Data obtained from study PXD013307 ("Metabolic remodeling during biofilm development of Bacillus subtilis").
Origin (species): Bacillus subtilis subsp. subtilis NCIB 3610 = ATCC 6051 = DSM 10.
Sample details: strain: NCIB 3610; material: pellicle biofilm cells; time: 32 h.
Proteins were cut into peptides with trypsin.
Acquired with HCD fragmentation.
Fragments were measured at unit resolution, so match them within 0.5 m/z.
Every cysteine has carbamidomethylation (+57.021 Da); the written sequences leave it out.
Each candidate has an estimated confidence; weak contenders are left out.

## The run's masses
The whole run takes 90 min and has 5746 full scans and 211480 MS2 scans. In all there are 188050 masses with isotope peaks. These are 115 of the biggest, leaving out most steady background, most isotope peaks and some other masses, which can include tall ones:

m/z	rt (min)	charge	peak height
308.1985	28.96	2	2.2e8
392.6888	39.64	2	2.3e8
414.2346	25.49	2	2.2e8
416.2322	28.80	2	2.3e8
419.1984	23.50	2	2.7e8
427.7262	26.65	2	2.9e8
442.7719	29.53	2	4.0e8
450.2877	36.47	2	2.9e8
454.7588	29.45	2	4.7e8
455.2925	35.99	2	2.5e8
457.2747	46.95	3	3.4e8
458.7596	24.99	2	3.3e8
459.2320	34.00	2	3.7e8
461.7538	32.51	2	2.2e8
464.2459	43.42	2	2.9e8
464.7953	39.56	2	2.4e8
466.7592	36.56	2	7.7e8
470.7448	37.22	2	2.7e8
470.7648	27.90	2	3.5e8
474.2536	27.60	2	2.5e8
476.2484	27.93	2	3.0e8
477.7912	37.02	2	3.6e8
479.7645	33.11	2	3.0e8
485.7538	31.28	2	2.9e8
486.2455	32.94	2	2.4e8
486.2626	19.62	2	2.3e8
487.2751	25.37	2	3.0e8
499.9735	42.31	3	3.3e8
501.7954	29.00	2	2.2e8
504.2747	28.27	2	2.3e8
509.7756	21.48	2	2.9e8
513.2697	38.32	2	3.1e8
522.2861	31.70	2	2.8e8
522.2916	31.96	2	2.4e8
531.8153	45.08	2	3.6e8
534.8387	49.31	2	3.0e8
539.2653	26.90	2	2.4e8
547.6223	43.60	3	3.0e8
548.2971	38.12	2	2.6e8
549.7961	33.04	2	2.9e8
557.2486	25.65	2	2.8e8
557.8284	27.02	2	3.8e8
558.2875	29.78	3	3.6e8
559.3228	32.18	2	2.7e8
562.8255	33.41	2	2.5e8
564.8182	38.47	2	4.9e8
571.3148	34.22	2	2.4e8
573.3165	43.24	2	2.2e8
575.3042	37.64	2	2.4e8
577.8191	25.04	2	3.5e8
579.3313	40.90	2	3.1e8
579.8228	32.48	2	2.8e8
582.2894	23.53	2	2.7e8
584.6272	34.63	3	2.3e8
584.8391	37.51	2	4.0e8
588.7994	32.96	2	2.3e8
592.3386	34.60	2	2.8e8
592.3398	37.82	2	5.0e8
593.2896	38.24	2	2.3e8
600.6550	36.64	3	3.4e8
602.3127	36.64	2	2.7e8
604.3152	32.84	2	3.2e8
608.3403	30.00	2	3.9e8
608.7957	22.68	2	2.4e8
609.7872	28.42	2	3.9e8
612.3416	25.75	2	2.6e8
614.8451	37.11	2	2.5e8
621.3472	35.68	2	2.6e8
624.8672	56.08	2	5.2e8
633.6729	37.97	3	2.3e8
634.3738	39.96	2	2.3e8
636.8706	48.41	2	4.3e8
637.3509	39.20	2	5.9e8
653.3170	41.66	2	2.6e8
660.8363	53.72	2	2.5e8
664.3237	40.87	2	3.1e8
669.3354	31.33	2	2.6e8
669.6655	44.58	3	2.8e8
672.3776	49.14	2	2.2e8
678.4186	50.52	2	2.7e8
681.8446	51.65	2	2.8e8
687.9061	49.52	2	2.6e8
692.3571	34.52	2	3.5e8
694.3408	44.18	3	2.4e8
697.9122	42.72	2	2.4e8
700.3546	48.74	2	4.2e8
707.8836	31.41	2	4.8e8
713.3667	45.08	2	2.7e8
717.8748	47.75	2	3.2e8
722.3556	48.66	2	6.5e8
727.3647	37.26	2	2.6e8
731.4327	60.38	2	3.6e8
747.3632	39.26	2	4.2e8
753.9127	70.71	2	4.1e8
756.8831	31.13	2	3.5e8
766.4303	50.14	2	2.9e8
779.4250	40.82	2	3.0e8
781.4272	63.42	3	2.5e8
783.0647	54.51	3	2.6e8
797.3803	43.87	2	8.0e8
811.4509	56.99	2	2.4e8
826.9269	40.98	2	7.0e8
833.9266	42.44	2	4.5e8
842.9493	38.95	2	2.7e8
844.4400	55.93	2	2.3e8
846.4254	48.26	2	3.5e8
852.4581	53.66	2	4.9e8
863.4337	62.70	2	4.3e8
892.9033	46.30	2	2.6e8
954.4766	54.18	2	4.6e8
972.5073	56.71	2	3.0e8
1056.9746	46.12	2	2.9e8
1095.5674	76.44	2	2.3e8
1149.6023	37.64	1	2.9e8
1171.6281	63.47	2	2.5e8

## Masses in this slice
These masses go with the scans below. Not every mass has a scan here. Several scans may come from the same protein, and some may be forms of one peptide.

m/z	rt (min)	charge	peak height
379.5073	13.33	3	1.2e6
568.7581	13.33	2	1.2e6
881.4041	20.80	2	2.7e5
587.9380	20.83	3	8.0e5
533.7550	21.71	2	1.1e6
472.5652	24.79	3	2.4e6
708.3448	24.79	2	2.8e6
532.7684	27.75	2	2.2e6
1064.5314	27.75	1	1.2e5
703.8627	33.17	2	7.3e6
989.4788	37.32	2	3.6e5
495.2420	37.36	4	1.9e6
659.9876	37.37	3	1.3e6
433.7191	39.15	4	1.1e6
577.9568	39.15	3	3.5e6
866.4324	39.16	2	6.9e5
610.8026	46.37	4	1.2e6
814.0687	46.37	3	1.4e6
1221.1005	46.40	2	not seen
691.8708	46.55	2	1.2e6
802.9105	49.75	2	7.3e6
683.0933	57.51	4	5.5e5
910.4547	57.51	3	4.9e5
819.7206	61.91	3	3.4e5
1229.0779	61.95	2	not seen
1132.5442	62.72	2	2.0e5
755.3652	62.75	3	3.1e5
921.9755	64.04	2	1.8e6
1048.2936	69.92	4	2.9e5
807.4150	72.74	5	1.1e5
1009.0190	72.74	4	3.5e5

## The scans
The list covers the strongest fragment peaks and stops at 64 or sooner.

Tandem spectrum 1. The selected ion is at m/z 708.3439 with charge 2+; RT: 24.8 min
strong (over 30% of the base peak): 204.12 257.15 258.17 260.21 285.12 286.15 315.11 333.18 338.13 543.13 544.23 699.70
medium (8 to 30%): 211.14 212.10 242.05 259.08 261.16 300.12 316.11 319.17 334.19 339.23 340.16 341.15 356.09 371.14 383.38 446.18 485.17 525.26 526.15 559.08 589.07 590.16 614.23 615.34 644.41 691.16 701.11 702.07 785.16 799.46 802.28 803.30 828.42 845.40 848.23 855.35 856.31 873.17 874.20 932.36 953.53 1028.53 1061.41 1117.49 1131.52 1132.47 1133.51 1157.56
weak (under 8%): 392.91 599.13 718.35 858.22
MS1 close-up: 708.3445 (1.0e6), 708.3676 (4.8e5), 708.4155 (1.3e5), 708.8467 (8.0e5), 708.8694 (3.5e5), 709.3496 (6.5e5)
Match: HFAEETSAPLEGK
Reliability: almost certain
Other possibilities: none close
From: Coenzyme A biosynthesis bifunctional protein CoaBC (coaBC, O35033)
Peak identities: 204.12 y2 | 257.15 a2 | 285.12 b2 | 315.11 y3-H2O | 333.18 y3 | 338.13 b3-H2O | 356.09 b3 | 446.18 y4 | 485.17 b4 | 525.26 y5-H2O | 543.13 y5 | 614.23 b5 or y6 | 699.70 precursor-H2O 2+ | 802.28 b7 or y8 | 855.35 b8-H2O | 1131.52 y11

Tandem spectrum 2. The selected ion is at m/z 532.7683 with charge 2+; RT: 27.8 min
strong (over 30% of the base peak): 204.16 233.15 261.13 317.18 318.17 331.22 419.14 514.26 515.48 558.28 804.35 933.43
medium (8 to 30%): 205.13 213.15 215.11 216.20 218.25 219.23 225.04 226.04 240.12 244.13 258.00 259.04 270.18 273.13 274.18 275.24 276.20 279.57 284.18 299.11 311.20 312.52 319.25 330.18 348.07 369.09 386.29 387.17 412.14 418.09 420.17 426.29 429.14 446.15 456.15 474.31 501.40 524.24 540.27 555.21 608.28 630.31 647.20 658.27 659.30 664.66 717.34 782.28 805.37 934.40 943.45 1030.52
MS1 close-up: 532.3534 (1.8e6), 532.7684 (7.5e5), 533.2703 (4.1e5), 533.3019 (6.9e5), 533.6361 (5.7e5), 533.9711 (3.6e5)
Match: MESSEGLLAK
Reliability: almost certain
Other possibilities: none close
From: Uncharacterized protein YfjC (yfjC, O31556)
Peak identities: 218.25 y2 | 233.15 a2 | 261.13 b2 | 330.18 b3-H2O | 331.22 y3 | 348.07 b3 | 426.29 y4-H2O | 501.40 y5 | 630.31 y6 | 717.34 y7 | 804.35 y8 | 805.37 y8 isotope | 933.43 y9 | 934.40 y9 isotope

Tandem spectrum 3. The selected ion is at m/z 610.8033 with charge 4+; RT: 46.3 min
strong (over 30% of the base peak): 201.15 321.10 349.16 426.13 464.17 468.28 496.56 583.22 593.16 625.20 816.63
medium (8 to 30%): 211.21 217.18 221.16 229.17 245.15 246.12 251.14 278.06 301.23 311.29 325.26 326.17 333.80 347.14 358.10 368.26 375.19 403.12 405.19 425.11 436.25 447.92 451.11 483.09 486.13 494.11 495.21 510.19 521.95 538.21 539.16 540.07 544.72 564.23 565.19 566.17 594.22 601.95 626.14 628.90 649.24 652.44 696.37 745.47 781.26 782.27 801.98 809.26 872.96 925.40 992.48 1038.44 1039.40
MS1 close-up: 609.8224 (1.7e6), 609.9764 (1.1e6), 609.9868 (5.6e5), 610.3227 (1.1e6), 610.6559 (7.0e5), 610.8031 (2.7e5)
Match: LKDEYCPFIHVLNDADYTVK
Reliability: almost certain
Other possibilities: none close
From: Uncharacterized protein YfjC (yfjC, O31556)
Peak identities: 325.26 b5 2+ | 347.14 y3 | 405.19 b6 2+ | 468.28 b11 3+ or b4-H2O | 486.13 b4 | 510.19 y4 | 625.20 y5 | 626.14 y5 isotope | 649.24 b5 | 652.44 b10 2+ or y16 3+ | 696.37 y6 | 809.26 b6 | 816.63 y14 2+ | 872.96 b14 2+ | 925.40 y8 | 1038.44 y9

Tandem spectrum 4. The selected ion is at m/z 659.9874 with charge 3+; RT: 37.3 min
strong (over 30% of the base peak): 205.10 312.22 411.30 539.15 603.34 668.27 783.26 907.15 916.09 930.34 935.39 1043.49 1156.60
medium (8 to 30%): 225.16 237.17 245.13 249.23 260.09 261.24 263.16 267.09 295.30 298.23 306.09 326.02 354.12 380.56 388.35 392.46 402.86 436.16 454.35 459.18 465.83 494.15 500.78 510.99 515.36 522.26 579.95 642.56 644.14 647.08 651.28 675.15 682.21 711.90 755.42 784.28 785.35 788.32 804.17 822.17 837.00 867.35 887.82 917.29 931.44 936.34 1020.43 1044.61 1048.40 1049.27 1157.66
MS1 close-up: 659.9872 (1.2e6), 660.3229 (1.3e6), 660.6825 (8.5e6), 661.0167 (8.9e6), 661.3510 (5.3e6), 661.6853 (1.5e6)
Match: FGTYSHELLFDEQVHR
Reliability: almost certain
Other possibilities: none close
From: Uncharacterized protein YfjC (yfjC, O31556)
Peak identities: 205.10 b2 | 306.09 b3 | 312.22 y2 | 411.30 y3 | 459.18 b8-H2O 2+ | 465.83 y7 2+ | 522.26 y8 2+ or y4-NH3 | 539.15 y4 | 651.28 y5-NH3 | 668.27 y5 | 711.90 y11 2+ | 755.42 y12 2+ | 783.26 y6 | 822.17 b7 | 837.00 y13 2+ | 887.82 y14 2+ | 916.09 y15 2+ | 930.34 y7 | 931.44 y7 isotope | 935.39 b8 | 936.34 b8 isotope | 1043.49 y8 | 1044.61 y8 isotope | 1048.40 b9 | 1156.60 y9 | 1157.66 y9 isotope

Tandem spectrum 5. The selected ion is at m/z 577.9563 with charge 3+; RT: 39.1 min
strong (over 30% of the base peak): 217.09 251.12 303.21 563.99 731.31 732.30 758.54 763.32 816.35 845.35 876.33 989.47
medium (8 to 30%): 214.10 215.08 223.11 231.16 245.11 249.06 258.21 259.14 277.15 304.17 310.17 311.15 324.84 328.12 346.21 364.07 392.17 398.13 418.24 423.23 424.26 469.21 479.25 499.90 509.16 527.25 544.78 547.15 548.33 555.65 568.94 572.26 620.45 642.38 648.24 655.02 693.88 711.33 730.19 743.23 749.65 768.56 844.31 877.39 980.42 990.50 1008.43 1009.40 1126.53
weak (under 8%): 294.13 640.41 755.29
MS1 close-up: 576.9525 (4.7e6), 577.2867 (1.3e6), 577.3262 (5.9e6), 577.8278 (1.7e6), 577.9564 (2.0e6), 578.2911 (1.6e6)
Match: TDEFLHIIDTEDKR
Reliability: almost certain
Other possibilities: none close
From: Uncharacterized protein YfjC (yfjC, O31556)
Peak identities: 217.09 b2 | 303.21 y2 | 328.12 b3-H2O | 346.21 b3 | 418.24 y3 | 547.15 y4 | 563.99 y9 2+ | 572.26 precursor-H2O 3+ | 620.45 y10 2+ | 648.24 y5 | 693.88 y11 2+ | 743.23 b6 | 758.54 y12 2+ | 763.32 y6 | 816.35 y13 2+ | 876.33 y7 | 877.39 y7 isotope | 989.47 y8 | 990.50 y8 isotope | 1126.53 y9

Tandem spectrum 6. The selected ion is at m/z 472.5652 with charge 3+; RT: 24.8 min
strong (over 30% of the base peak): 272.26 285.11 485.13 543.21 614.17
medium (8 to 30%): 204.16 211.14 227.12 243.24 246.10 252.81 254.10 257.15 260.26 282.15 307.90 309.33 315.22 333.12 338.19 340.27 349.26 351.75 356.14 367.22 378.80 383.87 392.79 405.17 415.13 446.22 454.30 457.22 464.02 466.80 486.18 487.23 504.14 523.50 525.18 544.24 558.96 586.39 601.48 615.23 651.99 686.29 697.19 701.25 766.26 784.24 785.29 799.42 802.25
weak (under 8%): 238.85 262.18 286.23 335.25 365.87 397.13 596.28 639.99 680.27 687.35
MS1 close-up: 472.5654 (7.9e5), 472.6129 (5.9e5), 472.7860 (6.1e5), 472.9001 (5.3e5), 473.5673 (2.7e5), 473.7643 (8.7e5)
Same neutral mass as scan 1, at another charge and at about the same time. Shared peaks include scan 1's b2, b3, b4, y2, y3, y4 and y5.
Match: HFAEETSAPLEGK
Reliability: almost certain
Other possibilities: none close
From: Coenzyme A biosynthesis bifunctional protein CoaBC (coaBC, O35033)
Peak identities: 204.16 y2 | 243.24 b4 2+ | 272.26 y5 2+ | 285.11 b2 | 307.90 y6 2+ or b5 2+ | 333.12 y3 | 356.14 b3 | 392.79 b7-H2O 2+ or y8-H2O 2+ | 446.22 y4 | 485.13 b4 | 543.21 y5 | 544.24 y5 isotope | 614.17 b5 | 615.23 b5 isotope | 639.99 y12 2+ | 697.19 b6-H2O | 701.25 y7 | 802.25 b7

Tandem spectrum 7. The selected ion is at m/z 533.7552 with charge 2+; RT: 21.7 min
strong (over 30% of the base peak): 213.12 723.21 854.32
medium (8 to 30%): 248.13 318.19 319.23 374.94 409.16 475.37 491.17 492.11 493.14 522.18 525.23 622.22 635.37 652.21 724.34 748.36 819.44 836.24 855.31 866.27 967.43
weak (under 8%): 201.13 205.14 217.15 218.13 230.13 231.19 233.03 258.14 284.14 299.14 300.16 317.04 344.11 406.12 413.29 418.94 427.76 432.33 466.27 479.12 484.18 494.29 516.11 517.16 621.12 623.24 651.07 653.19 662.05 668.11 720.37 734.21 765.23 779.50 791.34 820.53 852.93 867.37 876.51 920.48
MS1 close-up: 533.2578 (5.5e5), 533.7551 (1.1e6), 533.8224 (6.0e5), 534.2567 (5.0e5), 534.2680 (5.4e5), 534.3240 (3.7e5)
Match: VIMTESACR
Reliability: almost certain
Other possibilities: none close
From: Coenzyme A biosynthesis bifunctional protein CoaBC (coaBC, O35033)
Peak identities: 213.12 b2 | 317.04 y2-H2O | 344.11 b3 | 406.12 y3 | 475.37 y8-H2O 2+ | 484.18 y8 2+ | 493.14 y4 | 494.29 y4 isotope | 622.22 y5 | 623.24 y5 isotope | 723.21 y6 | 724.34 y6 isotope | 836.24 y7-H2O | 854.32 y7 | 855.31 y7 isotope | 967.43 y8

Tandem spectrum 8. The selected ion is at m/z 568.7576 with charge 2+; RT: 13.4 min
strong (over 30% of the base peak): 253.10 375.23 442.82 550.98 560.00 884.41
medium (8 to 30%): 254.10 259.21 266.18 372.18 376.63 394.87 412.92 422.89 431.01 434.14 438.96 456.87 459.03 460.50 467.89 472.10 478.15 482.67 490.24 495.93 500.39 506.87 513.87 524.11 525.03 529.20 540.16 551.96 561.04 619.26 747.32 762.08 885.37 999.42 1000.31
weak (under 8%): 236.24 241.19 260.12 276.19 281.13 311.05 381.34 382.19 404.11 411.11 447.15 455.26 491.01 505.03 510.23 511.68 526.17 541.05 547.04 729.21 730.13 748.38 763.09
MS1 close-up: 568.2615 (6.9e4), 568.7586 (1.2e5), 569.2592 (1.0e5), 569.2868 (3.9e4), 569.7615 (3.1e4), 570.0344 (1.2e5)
Match: HDHQEDVTR
Reliability: almost certain
Other possibilities: none close
From: Uncharacterized protein YfjC (yfjC, O31556)
Peak identities: 253.10 b2 | 276.19 y2 | 372.18 b3-H2O | 375.23 y3 | 442.82 y7 2+ | 490.24 y4 | 500.39 y8 2+ | 560.00 precursor-H2O 2+ | 619.26 y5 | 747.32 y6 | 748.38 y6 isotope | 884.41 y7 | 885.37 y7 isotope | 999.42 y8 | 1000.31 y8 isotope

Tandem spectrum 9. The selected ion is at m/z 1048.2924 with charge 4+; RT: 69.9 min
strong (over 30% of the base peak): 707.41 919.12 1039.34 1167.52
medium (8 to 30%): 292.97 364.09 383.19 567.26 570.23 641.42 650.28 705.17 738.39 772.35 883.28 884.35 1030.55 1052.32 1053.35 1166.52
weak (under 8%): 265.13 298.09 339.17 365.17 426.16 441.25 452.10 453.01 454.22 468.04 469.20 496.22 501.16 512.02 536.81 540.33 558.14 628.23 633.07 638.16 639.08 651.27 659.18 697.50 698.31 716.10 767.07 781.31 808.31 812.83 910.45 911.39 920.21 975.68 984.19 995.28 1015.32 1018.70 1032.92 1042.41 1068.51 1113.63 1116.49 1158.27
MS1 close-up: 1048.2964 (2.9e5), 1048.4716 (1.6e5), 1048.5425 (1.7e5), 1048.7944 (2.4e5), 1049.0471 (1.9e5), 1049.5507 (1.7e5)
Match: LANGIADDMLTTTLLAATAPVWIAPAMNVHMYDHPAVKR picked at isotope +1
Reliability: highly likely
Other possibilities: none close
From: Coenzyme A biosynthesis bifunctional protein CoaBC (coaBC, O35033)
Peak identities: 339.17 b4-NH3 | 469.20 b5 | 540.33 b6 | 570.23 y5 | 707.41 y6 | 919.12 y16 2+ | 1116.49 y9 | 1166.52 y20 2+

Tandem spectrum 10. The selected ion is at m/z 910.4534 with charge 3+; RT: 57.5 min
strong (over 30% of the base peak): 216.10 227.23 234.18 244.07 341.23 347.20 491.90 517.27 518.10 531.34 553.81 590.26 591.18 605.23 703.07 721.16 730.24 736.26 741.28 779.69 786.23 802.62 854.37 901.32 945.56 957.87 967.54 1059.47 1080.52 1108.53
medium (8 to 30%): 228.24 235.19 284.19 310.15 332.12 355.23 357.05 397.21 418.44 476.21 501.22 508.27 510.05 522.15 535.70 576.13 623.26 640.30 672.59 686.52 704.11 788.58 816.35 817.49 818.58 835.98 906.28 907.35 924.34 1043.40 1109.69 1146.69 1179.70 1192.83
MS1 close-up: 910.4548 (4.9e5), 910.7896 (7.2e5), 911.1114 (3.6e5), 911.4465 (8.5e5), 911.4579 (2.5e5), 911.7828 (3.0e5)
Match: IISGHDLSTHFYSYYELLNELSK
Reliability: almost certain
Other possibilities: none close
From: Uncharacterized protein YuxH (yuxH, P14203)
Peak identities: 227.23 b2 | 234.18 y2 | 347.20 y3 | 476.21 y4 | 508.27 b5 | 531.34 b10 2+ | 590.26 y5 | 605.23 b11 2+ or b6-H2O | 623.26 b6 | 686.52 b12 2+ | 703.07 y17 3+ | 730.24 b13 2+ | 736.26 b7 | 816.35 y7 | 924.34 b9 | 945.56 y8 | 957.87 b16 2+ | 1108.53 y9 | 1109.69 y9 isotope

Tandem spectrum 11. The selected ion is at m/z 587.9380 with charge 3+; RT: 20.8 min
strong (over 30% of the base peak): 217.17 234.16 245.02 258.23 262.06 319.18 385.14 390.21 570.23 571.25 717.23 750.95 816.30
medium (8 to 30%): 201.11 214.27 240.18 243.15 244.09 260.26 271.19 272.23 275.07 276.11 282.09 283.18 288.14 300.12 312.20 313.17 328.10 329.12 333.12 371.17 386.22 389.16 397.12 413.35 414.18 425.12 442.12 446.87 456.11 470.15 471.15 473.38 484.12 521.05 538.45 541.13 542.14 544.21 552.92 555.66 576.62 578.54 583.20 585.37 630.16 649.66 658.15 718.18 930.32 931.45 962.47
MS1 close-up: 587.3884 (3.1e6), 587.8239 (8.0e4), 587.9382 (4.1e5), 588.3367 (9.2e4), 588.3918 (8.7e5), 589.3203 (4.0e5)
Match: FNGQGAEQNVSCHVSK
Reliability: almost certain
Other possibilities: none close
From: Uncharacterized protein YfjC (yfjC, O31556)
Peak identities: 234.16 y2 or a2 | 245.02 b2-NH3 | 262.06 b2 | 319.18 b3 | 333.12 y3 | 470.15 y4 | 630.16 y5 or y11 2+ | 658.15 y12 2+ | 717.23 y6 | 718.18 y6 isotope | 750.95 y14 2+ | 816.30 y7 | 930.32 y8 | 931.45 y8 isotope

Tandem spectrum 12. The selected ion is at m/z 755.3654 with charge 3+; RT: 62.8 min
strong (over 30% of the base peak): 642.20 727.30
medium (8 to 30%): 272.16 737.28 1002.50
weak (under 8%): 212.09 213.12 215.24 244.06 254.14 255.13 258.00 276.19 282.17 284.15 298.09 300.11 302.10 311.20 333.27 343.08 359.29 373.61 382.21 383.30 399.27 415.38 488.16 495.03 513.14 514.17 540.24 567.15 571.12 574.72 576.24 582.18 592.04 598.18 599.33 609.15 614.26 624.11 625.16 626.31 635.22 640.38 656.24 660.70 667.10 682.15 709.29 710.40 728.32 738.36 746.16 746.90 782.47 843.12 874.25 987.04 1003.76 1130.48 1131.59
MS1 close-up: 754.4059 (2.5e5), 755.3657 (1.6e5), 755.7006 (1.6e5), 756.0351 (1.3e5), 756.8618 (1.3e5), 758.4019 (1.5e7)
Match: QAVQDGFQLFQGYFFSEPR
Reliability: almost certain
Other possibilities: none close
From: Uncharacterized protein YuxH (yuxH, P14203)
Peak identities: 272.16 y2 | 282.17 b3-NH3 | 488.16 y4 | 599.33 b6 | 635.22 y5 | 782.47 y6 | 874.25 b8 | 1002.50 y8 | 1130.48 y9 | 1131.59 y9 isotope

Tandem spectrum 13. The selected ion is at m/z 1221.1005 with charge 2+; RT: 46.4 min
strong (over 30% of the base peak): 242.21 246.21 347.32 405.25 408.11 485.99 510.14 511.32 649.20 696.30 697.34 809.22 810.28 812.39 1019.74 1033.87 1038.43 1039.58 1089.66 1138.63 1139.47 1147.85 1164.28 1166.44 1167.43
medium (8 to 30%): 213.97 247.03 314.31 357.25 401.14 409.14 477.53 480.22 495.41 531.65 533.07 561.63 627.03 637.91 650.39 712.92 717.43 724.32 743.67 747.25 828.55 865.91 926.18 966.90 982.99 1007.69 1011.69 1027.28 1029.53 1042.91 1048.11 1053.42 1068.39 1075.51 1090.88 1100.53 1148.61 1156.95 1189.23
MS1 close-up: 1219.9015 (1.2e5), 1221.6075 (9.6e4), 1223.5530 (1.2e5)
Compared with scan 3, the neutral mass is about 1.00 Da heavier. The peaks in common include scan 3's b4, b5, b6, y3, y4 and y6.
Match: LKDEYCPFIHVLN(deam)DADYTVK
Reliability: more likely than not
Other possibilities: LKDEYCPFIHVLNDADYTVK picked at isotope +1 (less likely)
From: Uncharacterized protein YfjC (yfjC, O31556)
Peak identities under the best match: 213.97 a2 | 242.21 b2 | 246.21 y2 | 347.32 y3 | 357.25 b3 | 485.99 b4 | 510.14 y4 | 649.20 b5 | 650.39 b5 isotope | 696.30 y6 | 809.22 b6 | 810.28 b6 isotope | 926.18 y8 | 1042.91 y17 2+ | 1048.11 b17 2+ | 1053.42 b8 | 1100.53 y18 2+ | 1138.63 y10 | 1166.44 b9

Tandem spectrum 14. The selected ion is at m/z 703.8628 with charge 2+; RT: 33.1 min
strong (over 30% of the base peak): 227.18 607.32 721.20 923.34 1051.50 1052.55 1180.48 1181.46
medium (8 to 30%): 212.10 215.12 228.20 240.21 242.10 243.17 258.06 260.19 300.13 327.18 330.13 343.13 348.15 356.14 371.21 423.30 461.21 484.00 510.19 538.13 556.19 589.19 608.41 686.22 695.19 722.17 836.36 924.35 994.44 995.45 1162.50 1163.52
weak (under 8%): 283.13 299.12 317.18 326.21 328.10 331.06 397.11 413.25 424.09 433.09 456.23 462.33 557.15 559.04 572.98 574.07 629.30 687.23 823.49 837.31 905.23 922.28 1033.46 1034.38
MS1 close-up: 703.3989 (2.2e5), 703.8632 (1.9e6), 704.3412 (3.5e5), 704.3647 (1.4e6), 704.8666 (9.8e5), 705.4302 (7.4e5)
Match: LLEGASDNPSYLK
Reliability: almost certain
Other possibilities: none close
From: Uncharacterized protein YfjC (yfjC, O31556)
Peak identities: 227.18 b2 | 242.10 y2-H2O | 243.17 y2-NH3 | 260.19 y2 | 356.14 b3 | 413.25 b4 | 423.30 y3 | 456.23 a5 | 510.19 y4 | 607.32 y5 | 608.41 y5 isotope | 686.22 b7 | 721.20 y6 | 722.17 y6 isotope | 836.36 y7 | 837.31 y7 isotope | 923.34 y8 | 924.35 y8 isotope | 994.44 y9 | 995.45 y9 isotope | 1033.46 y10-H2O | 1034.38 y10-NH3 | 1051.50 y10 | 1052.55 y10 isotope | 1162.50 y11-H2O | 1180.48 y11 | 1181.46 y11 isotope

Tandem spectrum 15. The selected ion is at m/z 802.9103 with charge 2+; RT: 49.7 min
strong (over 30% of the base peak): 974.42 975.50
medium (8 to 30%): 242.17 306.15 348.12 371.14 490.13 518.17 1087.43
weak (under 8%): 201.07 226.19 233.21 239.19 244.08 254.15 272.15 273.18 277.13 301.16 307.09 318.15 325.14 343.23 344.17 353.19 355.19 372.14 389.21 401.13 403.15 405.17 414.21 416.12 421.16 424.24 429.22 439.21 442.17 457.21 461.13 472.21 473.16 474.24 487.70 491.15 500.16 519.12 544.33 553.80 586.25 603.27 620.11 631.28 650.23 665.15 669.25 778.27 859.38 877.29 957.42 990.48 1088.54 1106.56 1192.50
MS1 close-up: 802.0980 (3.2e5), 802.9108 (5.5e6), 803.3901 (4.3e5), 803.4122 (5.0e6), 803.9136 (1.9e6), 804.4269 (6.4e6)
Match: GLAEFIPVQSAADMR
Reliability: almost certain
Other possibilities: none close
From: Coenzyme A biosynthesis bifunctional protein CoaBC (coaBC, O35033)
Peak identities: 242.17 b3 | 306.15 y2 | 343.23 a4 | 353.19 b4-H2O | 371.14 b4 | 372.14 b4 isotope | 403.15 y3-H2O | 421.16 y3 | 439.21 y8 2+ | 487.70 y9 2+ | 490.13 a5 | 500.16 b5-H2O | 518.17 b5 | 519.12 b5 isotope | 544.33 y10 2+ | 603.27 a6 | 631.28 b6 | 650.23 y6 | 778.27 y7 | 859.38 y8-H2O | 877.29 y8 | 957.42 y9-NH3 | 974.42 y9 | 975.50 y9 isotope | 1087.43 y10 | 1088.54 y10 isotope

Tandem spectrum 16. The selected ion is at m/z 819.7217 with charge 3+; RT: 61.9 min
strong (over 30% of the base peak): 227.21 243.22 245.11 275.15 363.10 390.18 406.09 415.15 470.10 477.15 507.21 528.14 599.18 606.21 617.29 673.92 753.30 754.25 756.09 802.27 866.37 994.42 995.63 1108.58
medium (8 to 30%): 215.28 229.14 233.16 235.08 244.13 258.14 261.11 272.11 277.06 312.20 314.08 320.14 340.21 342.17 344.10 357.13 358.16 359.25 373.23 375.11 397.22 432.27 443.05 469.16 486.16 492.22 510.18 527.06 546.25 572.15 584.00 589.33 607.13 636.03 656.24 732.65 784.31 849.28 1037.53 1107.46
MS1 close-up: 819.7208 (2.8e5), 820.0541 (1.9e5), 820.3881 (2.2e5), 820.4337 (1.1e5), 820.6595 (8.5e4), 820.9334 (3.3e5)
Match: QAYFPEIEDEQLGALFEAACR
Reliability: almost certain
Other possibilities: none close
From: Uncharacterized protein YfjC (yfjC, O31556)
Peak identities: 363.10 b3 | 406.09 y3 | 469.16 y8 2+ | 477.15 y4 | 492.22 b4-H2O | 510.18 b4 | 606.21 y5 | 753.30 y6 | 754.25 y6 isotope | 849.28 b7 | 866.37 y7 | 994.42 y9 | 1107.46 y10

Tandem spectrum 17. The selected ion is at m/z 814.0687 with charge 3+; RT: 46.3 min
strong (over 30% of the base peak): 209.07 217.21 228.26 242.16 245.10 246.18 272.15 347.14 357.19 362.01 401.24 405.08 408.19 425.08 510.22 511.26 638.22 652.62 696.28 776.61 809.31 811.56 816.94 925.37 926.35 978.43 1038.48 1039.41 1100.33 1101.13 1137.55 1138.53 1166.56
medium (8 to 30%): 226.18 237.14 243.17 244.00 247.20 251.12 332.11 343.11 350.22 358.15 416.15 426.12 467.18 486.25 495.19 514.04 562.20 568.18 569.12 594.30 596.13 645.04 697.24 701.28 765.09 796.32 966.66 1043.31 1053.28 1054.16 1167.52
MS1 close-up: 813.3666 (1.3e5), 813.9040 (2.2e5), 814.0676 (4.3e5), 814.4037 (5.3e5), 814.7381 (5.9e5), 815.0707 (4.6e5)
Same neutral mass as scan 3, at another charge and at about the same time. The peaks in common include that scan's b4, b6, b6 2+, y3, y4, y6, y8 and y9.
Match: LKDEYCPFIHVLNDADYTVK
Reliability: almost certain
Other possibilities: none close
From: Uncharacterized protein YfjC (yfjC, O31556)
Peak identities: 242.16 b2 | 246.18 y2 | 347.14 y3 | 357.19 b3 | 405.08 b6 2+ | 486.25 b4 | 510.22 y4 | 638.22 y11 2+ | 652.62 b10 2+ or y16 3+ | 696.28 y6 | 776.61 y19 3+ | 809.31 b6 | 925.37 y8 | 926.35 y8 isotope | 978.43 y16 2+ | 1038.48 y9 | 1100.33 y18 2+ | 1137.55 y10 | 1166.56 b9 | 1167.52 b9 isotope

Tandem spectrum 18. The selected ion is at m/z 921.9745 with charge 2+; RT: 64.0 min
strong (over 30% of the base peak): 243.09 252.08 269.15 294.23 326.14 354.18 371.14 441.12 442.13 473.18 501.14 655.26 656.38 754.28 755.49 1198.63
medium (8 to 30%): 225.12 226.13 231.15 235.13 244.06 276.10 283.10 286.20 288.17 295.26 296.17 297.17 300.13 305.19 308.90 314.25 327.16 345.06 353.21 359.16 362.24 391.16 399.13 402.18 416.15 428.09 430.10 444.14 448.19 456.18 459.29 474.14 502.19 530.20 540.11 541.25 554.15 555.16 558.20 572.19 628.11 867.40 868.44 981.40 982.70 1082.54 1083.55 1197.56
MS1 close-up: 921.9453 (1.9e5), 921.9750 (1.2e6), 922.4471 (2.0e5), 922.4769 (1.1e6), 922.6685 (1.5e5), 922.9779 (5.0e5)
Match: ANGAGFGADTNIVTIFFK
Reliability: almost certain
Other possibilities: none close
From: Coenzyme A biosynthesis bifunctional protein CoaBC (coaBC, O35033)
Peak identities: 225.12 b3-H2O | 226.13 b3-NH3 | 243.09 b3 | 276.10 y2-H2O | 286.20 a4 | 294.23 y2 | 296.17 b4-H2O | 314.25 b4 | 353.21 b5-H2O | 354.18 b5-NH3 | 371.14 b5 | 441.12 y3 | 501.14 b6-NH3 | 554.15 y4 | 558.20 b7-NH3 | 628.11 b8-H2O | 655.26 y5 | 754.28 y6 | 867.40 y7 | 981.40 y8 | 1082.54 y9 | 1197.56 y10

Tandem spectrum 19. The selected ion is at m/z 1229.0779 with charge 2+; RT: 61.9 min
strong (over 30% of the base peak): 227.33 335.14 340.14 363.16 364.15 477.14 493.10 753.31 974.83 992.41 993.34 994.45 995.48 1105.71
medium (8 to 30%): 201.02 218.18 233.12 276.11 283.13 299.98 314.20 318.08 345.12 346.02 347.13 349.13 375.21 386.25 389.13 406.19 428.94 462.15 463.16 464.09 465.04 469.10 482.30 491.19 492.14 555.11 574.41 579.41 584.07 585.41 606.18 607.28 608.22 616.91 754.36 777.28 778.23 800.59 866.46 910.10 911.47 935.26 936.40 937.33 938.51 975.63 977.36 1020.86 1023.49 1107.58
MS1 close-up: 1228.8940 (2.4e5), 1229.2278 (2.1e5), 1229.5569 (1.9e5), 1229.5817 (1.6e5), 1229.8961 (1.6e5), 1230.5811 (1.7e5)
The same neutral mass as scan 16, in a different charge state and at about the same time. Recurring here: that scan's b3, y3, y4, y5, y6, y7, y9 and y10.
Match: QAYFPEIEDEQLGALFEAACR
Reliability: almost certain
Other possibilities: none close
From: Uncharacterized protein YfjC (yfjC, O31556)
Peak identities: 318.08 y2-NH3 | 335.14 y2 or a3 | 345.12 b3-H2O | 363.16 b3 | 364.15 b3 isotope | 389.13 y3-NH3 | 406.19 y3 | 477.14 y4 | 482.30 a4 | 492.14 b4-H2O | 493.10 b4-NH3 | 606.18 y5 | 607.28 b5 | 753.31 y6 | 754.36 y6 isotope | 866.46 y7 | 937.33 y8 | 938.51 y8 isotope | 974.83 y17 2+ | 994.45 y9 | 995.48 y9 isotope | 1107.58 y10

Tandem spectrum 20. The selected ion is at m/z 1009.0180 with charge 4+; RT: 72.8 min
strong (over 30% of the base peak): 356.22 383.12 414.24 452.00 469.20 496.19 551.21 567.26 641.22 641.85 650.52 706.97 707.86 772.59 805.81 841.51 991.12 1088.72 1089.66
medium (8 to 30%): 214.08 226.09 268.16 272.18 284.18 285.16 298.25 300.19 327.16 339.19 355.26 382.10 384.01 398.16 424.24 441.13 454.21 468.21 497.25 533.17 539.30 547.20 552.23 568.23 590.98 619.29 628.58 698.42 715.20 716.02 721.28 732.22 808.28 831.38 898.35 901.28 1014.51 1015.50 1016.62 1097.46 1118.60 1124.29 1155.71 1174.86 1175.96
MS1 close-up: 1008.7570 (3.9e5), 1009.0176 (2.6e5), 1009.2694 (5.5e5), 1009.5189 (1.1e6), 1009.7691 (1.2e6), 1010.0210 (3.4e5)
Match: LANGIADDMLTTTLLAATAPVWIAPAMNVHMYDHPAVK
Reliability: highly likely
Other possibilities: none close
From: Coenzyme A biosynthesis bifunctional protein CoaBC (coaBC, O35033)
Peak identities: 300.19 y3-NH3 | 339.19 b4-NH3 | 356.22 b4 | 414.24 y4 | 469.20 b5 | 551.21 y5 | 552.23 y5 isotope | 721.28 y12 2+ | 901.28 b9 | 1014.51 b10 | 1088.72 y19 2+ or y30 3+ | 1097.46 y9 | 1124.29 y20 2+ | 1174.86 y21 2+

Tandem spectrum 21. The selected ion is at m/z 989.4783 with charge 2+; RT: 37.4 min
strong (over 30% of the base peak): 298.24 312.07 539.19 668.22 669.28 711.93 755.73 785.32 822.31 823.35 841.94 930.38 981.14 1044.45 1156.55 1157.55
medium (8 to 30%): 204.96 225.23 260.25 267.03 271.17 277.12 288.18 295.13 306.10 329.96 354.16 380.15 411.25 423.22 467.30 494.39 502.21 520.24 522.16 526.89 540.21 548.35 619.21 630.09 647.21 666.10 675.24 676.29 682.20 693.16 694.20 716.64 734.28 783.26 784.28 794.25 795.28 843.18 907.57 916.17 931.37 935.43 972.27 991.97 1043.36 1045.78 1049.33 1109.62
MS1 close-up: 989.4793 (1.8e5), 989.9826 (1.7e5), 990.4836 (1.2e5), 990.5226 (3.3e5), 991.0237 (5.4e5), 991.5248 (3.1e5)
Same neutral mass as scan 4, in a different charge state and at about the same time. The peaks in common include that scan's y5, y6, y7, y8, y9, y11 2+, y12 2+ and y15 2+.
Match: FGTYSHELLFDEQVHR
Reliability: almost certain
Other possibilities: none close
From: Uncharacterized protein YfjC (yfjC, O31556)
Peak identities: 204.96 b2 | 288.18 b3-H2O | 295.13 y2-NH3 | 306.10 b3 | 312.07 y2 | 411.25 y3 | 522.16 y4-NH3 or y8 2+ | 539.19 y4 | 540.21 y4 isotope | 668.22 y5 | 669.28 y5 isotope | 675.24 b6-H2O | 676.29 b6-H2O isotope | 693.16 b6 | 711.93 y11 2+ | 755.73 y12 2+ | 783.26 y6 | 784.28 y6 isotope | 794.25 a7 | 822.31 b7 | 916.17 y15 2+ | 930.38 y7 | 931.37 y7 isotope | 935.43 b8 | 1043.36 y8 | 1156.55 y9

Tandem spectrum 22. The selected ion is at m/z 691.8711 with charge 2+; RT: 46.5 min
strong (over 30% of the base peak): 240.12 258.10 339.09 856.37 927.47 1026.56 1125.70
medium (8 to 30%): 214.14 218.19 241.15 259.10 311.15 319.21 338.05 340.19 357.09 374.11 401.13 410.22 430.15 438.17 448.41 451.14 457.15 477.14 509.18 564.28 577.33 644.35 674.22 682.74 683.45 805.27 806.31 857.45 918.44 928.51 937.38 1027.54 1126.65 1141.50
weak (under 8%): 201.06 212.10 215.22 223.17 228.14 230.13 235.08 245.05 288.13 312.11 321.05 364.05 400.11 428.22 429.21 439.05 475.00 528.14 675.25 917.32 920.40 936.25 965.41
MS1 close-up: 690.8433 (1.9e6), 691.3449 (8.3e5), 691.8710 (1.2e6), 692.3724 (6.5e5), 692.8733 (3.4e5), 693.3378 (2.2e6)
Match: EQVVAYELLYR
Reliability: almost certain
Other possibilities: none close
From: Uncharacterized protein YuxH (yuxH, P14203)
Peak identities: 230.13 a2 | 240.12 b2-H2O | 258.10 b2 | 321.05 y2-NH3 | 338.05 y2 | 339.09 b3-H2O | 357.09 b3 | 428.22 a4 | 438.17 b4-H2O | 451.14 y3 | 509.18 b5-H2O | 564.28 y4 | 682.74 precursor-H2O 2+ | 856.37 y6 | 857.45 y6 isotope | 927.47 y7 | 928.51 y7 isotope | 1026.56 y8 | 1125.70 y9 | 1126.65 y9 isotope

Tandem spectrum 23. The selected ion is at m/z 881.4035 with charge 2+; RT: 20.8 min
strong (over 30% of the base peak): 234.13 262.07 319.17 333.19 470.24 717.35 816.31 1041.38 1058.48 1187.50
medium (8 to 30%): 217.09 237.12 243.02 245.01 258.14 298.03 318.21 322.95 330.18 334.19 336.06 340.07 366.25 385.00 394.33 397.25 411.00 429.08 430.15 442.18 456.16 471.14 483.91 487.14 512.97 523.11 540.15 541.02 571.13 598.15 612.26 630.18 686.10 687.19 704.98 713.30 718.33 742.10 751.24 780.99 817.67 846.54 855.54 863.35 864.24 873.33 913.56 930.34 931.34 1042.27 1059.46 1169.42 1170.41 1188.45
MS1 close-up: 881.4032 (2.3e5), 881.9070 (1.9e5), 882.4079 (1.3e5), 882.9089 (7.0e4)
Same neutral mass as scan 11, in a different charge state and at about the same time. Shared peaks include that scan's b2, b3, y3, y4, y6, y7 and y8.
Match: FNGQGAEQNVSCHVSK
Reliability: almost certain
Other possibilities: none close
From: Uncharacterized protein YfjC (yfjC, O31556)
Peak identities: 217.09 y2-NH3 | 234.13 y2 or a2 | 245.01 b2-NH3 | 262.07 b2 | 319.17 b3 | 333.19 y3 | 429.08 b4-H2O | 430.15 b4-NH3 | 470.24 y4 | 471.14 y4 isotope | 487.14 b5-NH3 | 612.26 y5-H2O | 630.18 y5 | 687.19 b7-NH3 | 717.35 y6 | 718.33 y6 isotope | 816.31 y7 | 930.34 y8 | 931.34 y8 isotope | 1058.48 y9 | 1059.46 y9 isotope | 1187.50 y10 | 1188.45 y10 isotope

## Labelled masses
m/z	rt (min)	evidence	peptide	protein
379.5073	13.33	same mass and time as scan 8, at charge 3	HDHQEDVTR	yfjC
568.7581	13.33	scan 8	HDHQEDVTR	yfjC
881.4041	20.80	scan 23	FNGQGAEQNVSCHVSK	yfjC
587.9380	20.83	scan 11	FNGQGAEQNVSCHVSK	yfjC
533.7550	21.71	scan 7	VIMTESACR	coaBC
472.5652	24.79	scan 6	HFAEETSAPLEGK	coaBC
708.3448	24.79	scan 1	HFAEETSAPLEGK	coaBC
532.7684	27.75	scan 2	MESSEGLLAK	yfjC
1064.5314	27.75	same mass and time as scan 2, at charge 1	MESSEGLLAK	yfjC
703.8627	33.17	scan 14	LLEGASDNPSYLK	yfjC
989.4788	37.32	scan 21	FGTYSHELLFDEQVHR	yfjC
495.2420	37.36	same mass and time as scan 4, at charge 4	FGTYSHELLFDEQVHR	yfjC
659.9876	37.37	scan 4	FGTYSHELLFDEQVHR	yfjC
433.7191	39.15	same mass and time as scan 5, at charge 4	TDEFLHIIDTEDKR	yfjC
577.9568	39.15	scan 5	TDEFLHIIDTEDKR	yfjC
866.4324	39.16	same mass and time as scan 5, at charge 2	TDEFLHIIDTEDKR	yfjC
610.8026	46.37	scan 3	LKDEYCPFIHVLNDADYTVK	yfjC
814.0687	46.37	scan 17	LKDEYCPFIHVLNDADYTVK	yfjC
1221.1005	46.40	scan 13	LKDEYCPFIHVLN(deam)DADYTVK (uncertain)	yfjC
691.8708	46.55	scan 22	EQVVAYELLYR	yuxH
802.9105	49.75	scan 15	GLAEFIPVQSAADMR	coaBC
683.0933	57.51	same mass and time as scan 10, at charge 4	IISGHDLSTHFYSYYELLNELSK	yuxH
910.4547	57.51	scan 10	IISGHDLSTHFYSYYELLNELSK	yuxH
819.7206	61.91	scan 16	QAYFPEIEDEQLGALFEAACR	yfjC
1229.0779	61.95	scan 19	QAYFPEIEDEQLGALFEAACR	yfjC
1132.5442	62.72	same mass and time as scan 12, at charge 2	QAVQDGFQLFQGYFFSEPR	yuxH
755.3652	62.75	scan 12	QAVQDGFQLFQGYFFSEPR	yuxH
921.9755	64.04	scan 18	ANGAGFGADTNIVTIFFK	coaBC
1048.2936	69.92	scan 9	LANGIADDMLTTTLLAATAPVWIAPAMNVHMYDHPAVKR picked at isotope +1	coaBC
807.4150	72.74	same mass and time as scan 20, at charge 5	LANGIADDMLTTTLLAATAPVWIAPAMNVHMYDHPAVK	coaBC
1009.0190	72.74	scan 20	LANGIADDMLTTTLLAATAPVWIAPAMNVHMYDHPAVK	coaBC

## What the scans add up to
- Scans 1, 6, 7, 9, 15, 18 and 20: 6 peptides of Coenzyme A biosynthesis bifunctional protein CoaBC (coaBC, O35033). These scans cover residues 36-44, 97-135, 178-190, 246-260 and 355-372 of its 406 residues.
- Scans 2, 3, 4, 5, 8, 11, 13, 14, 16, 17, 19, 21 and 23: 8 peptides of Uncharacterized protein YfjC (yfjC, O31556). These scans cover residues 29-49, 66-85, 89-120, 124-147, 161-173 and 179-187 of its 255 residues.
- Scans 10, 12 and 22: 3 peptides of Uncharacterized protein YuxH (yuxH, P14203). These scans cover residues 15-25 and 178-219 of its 409 residues.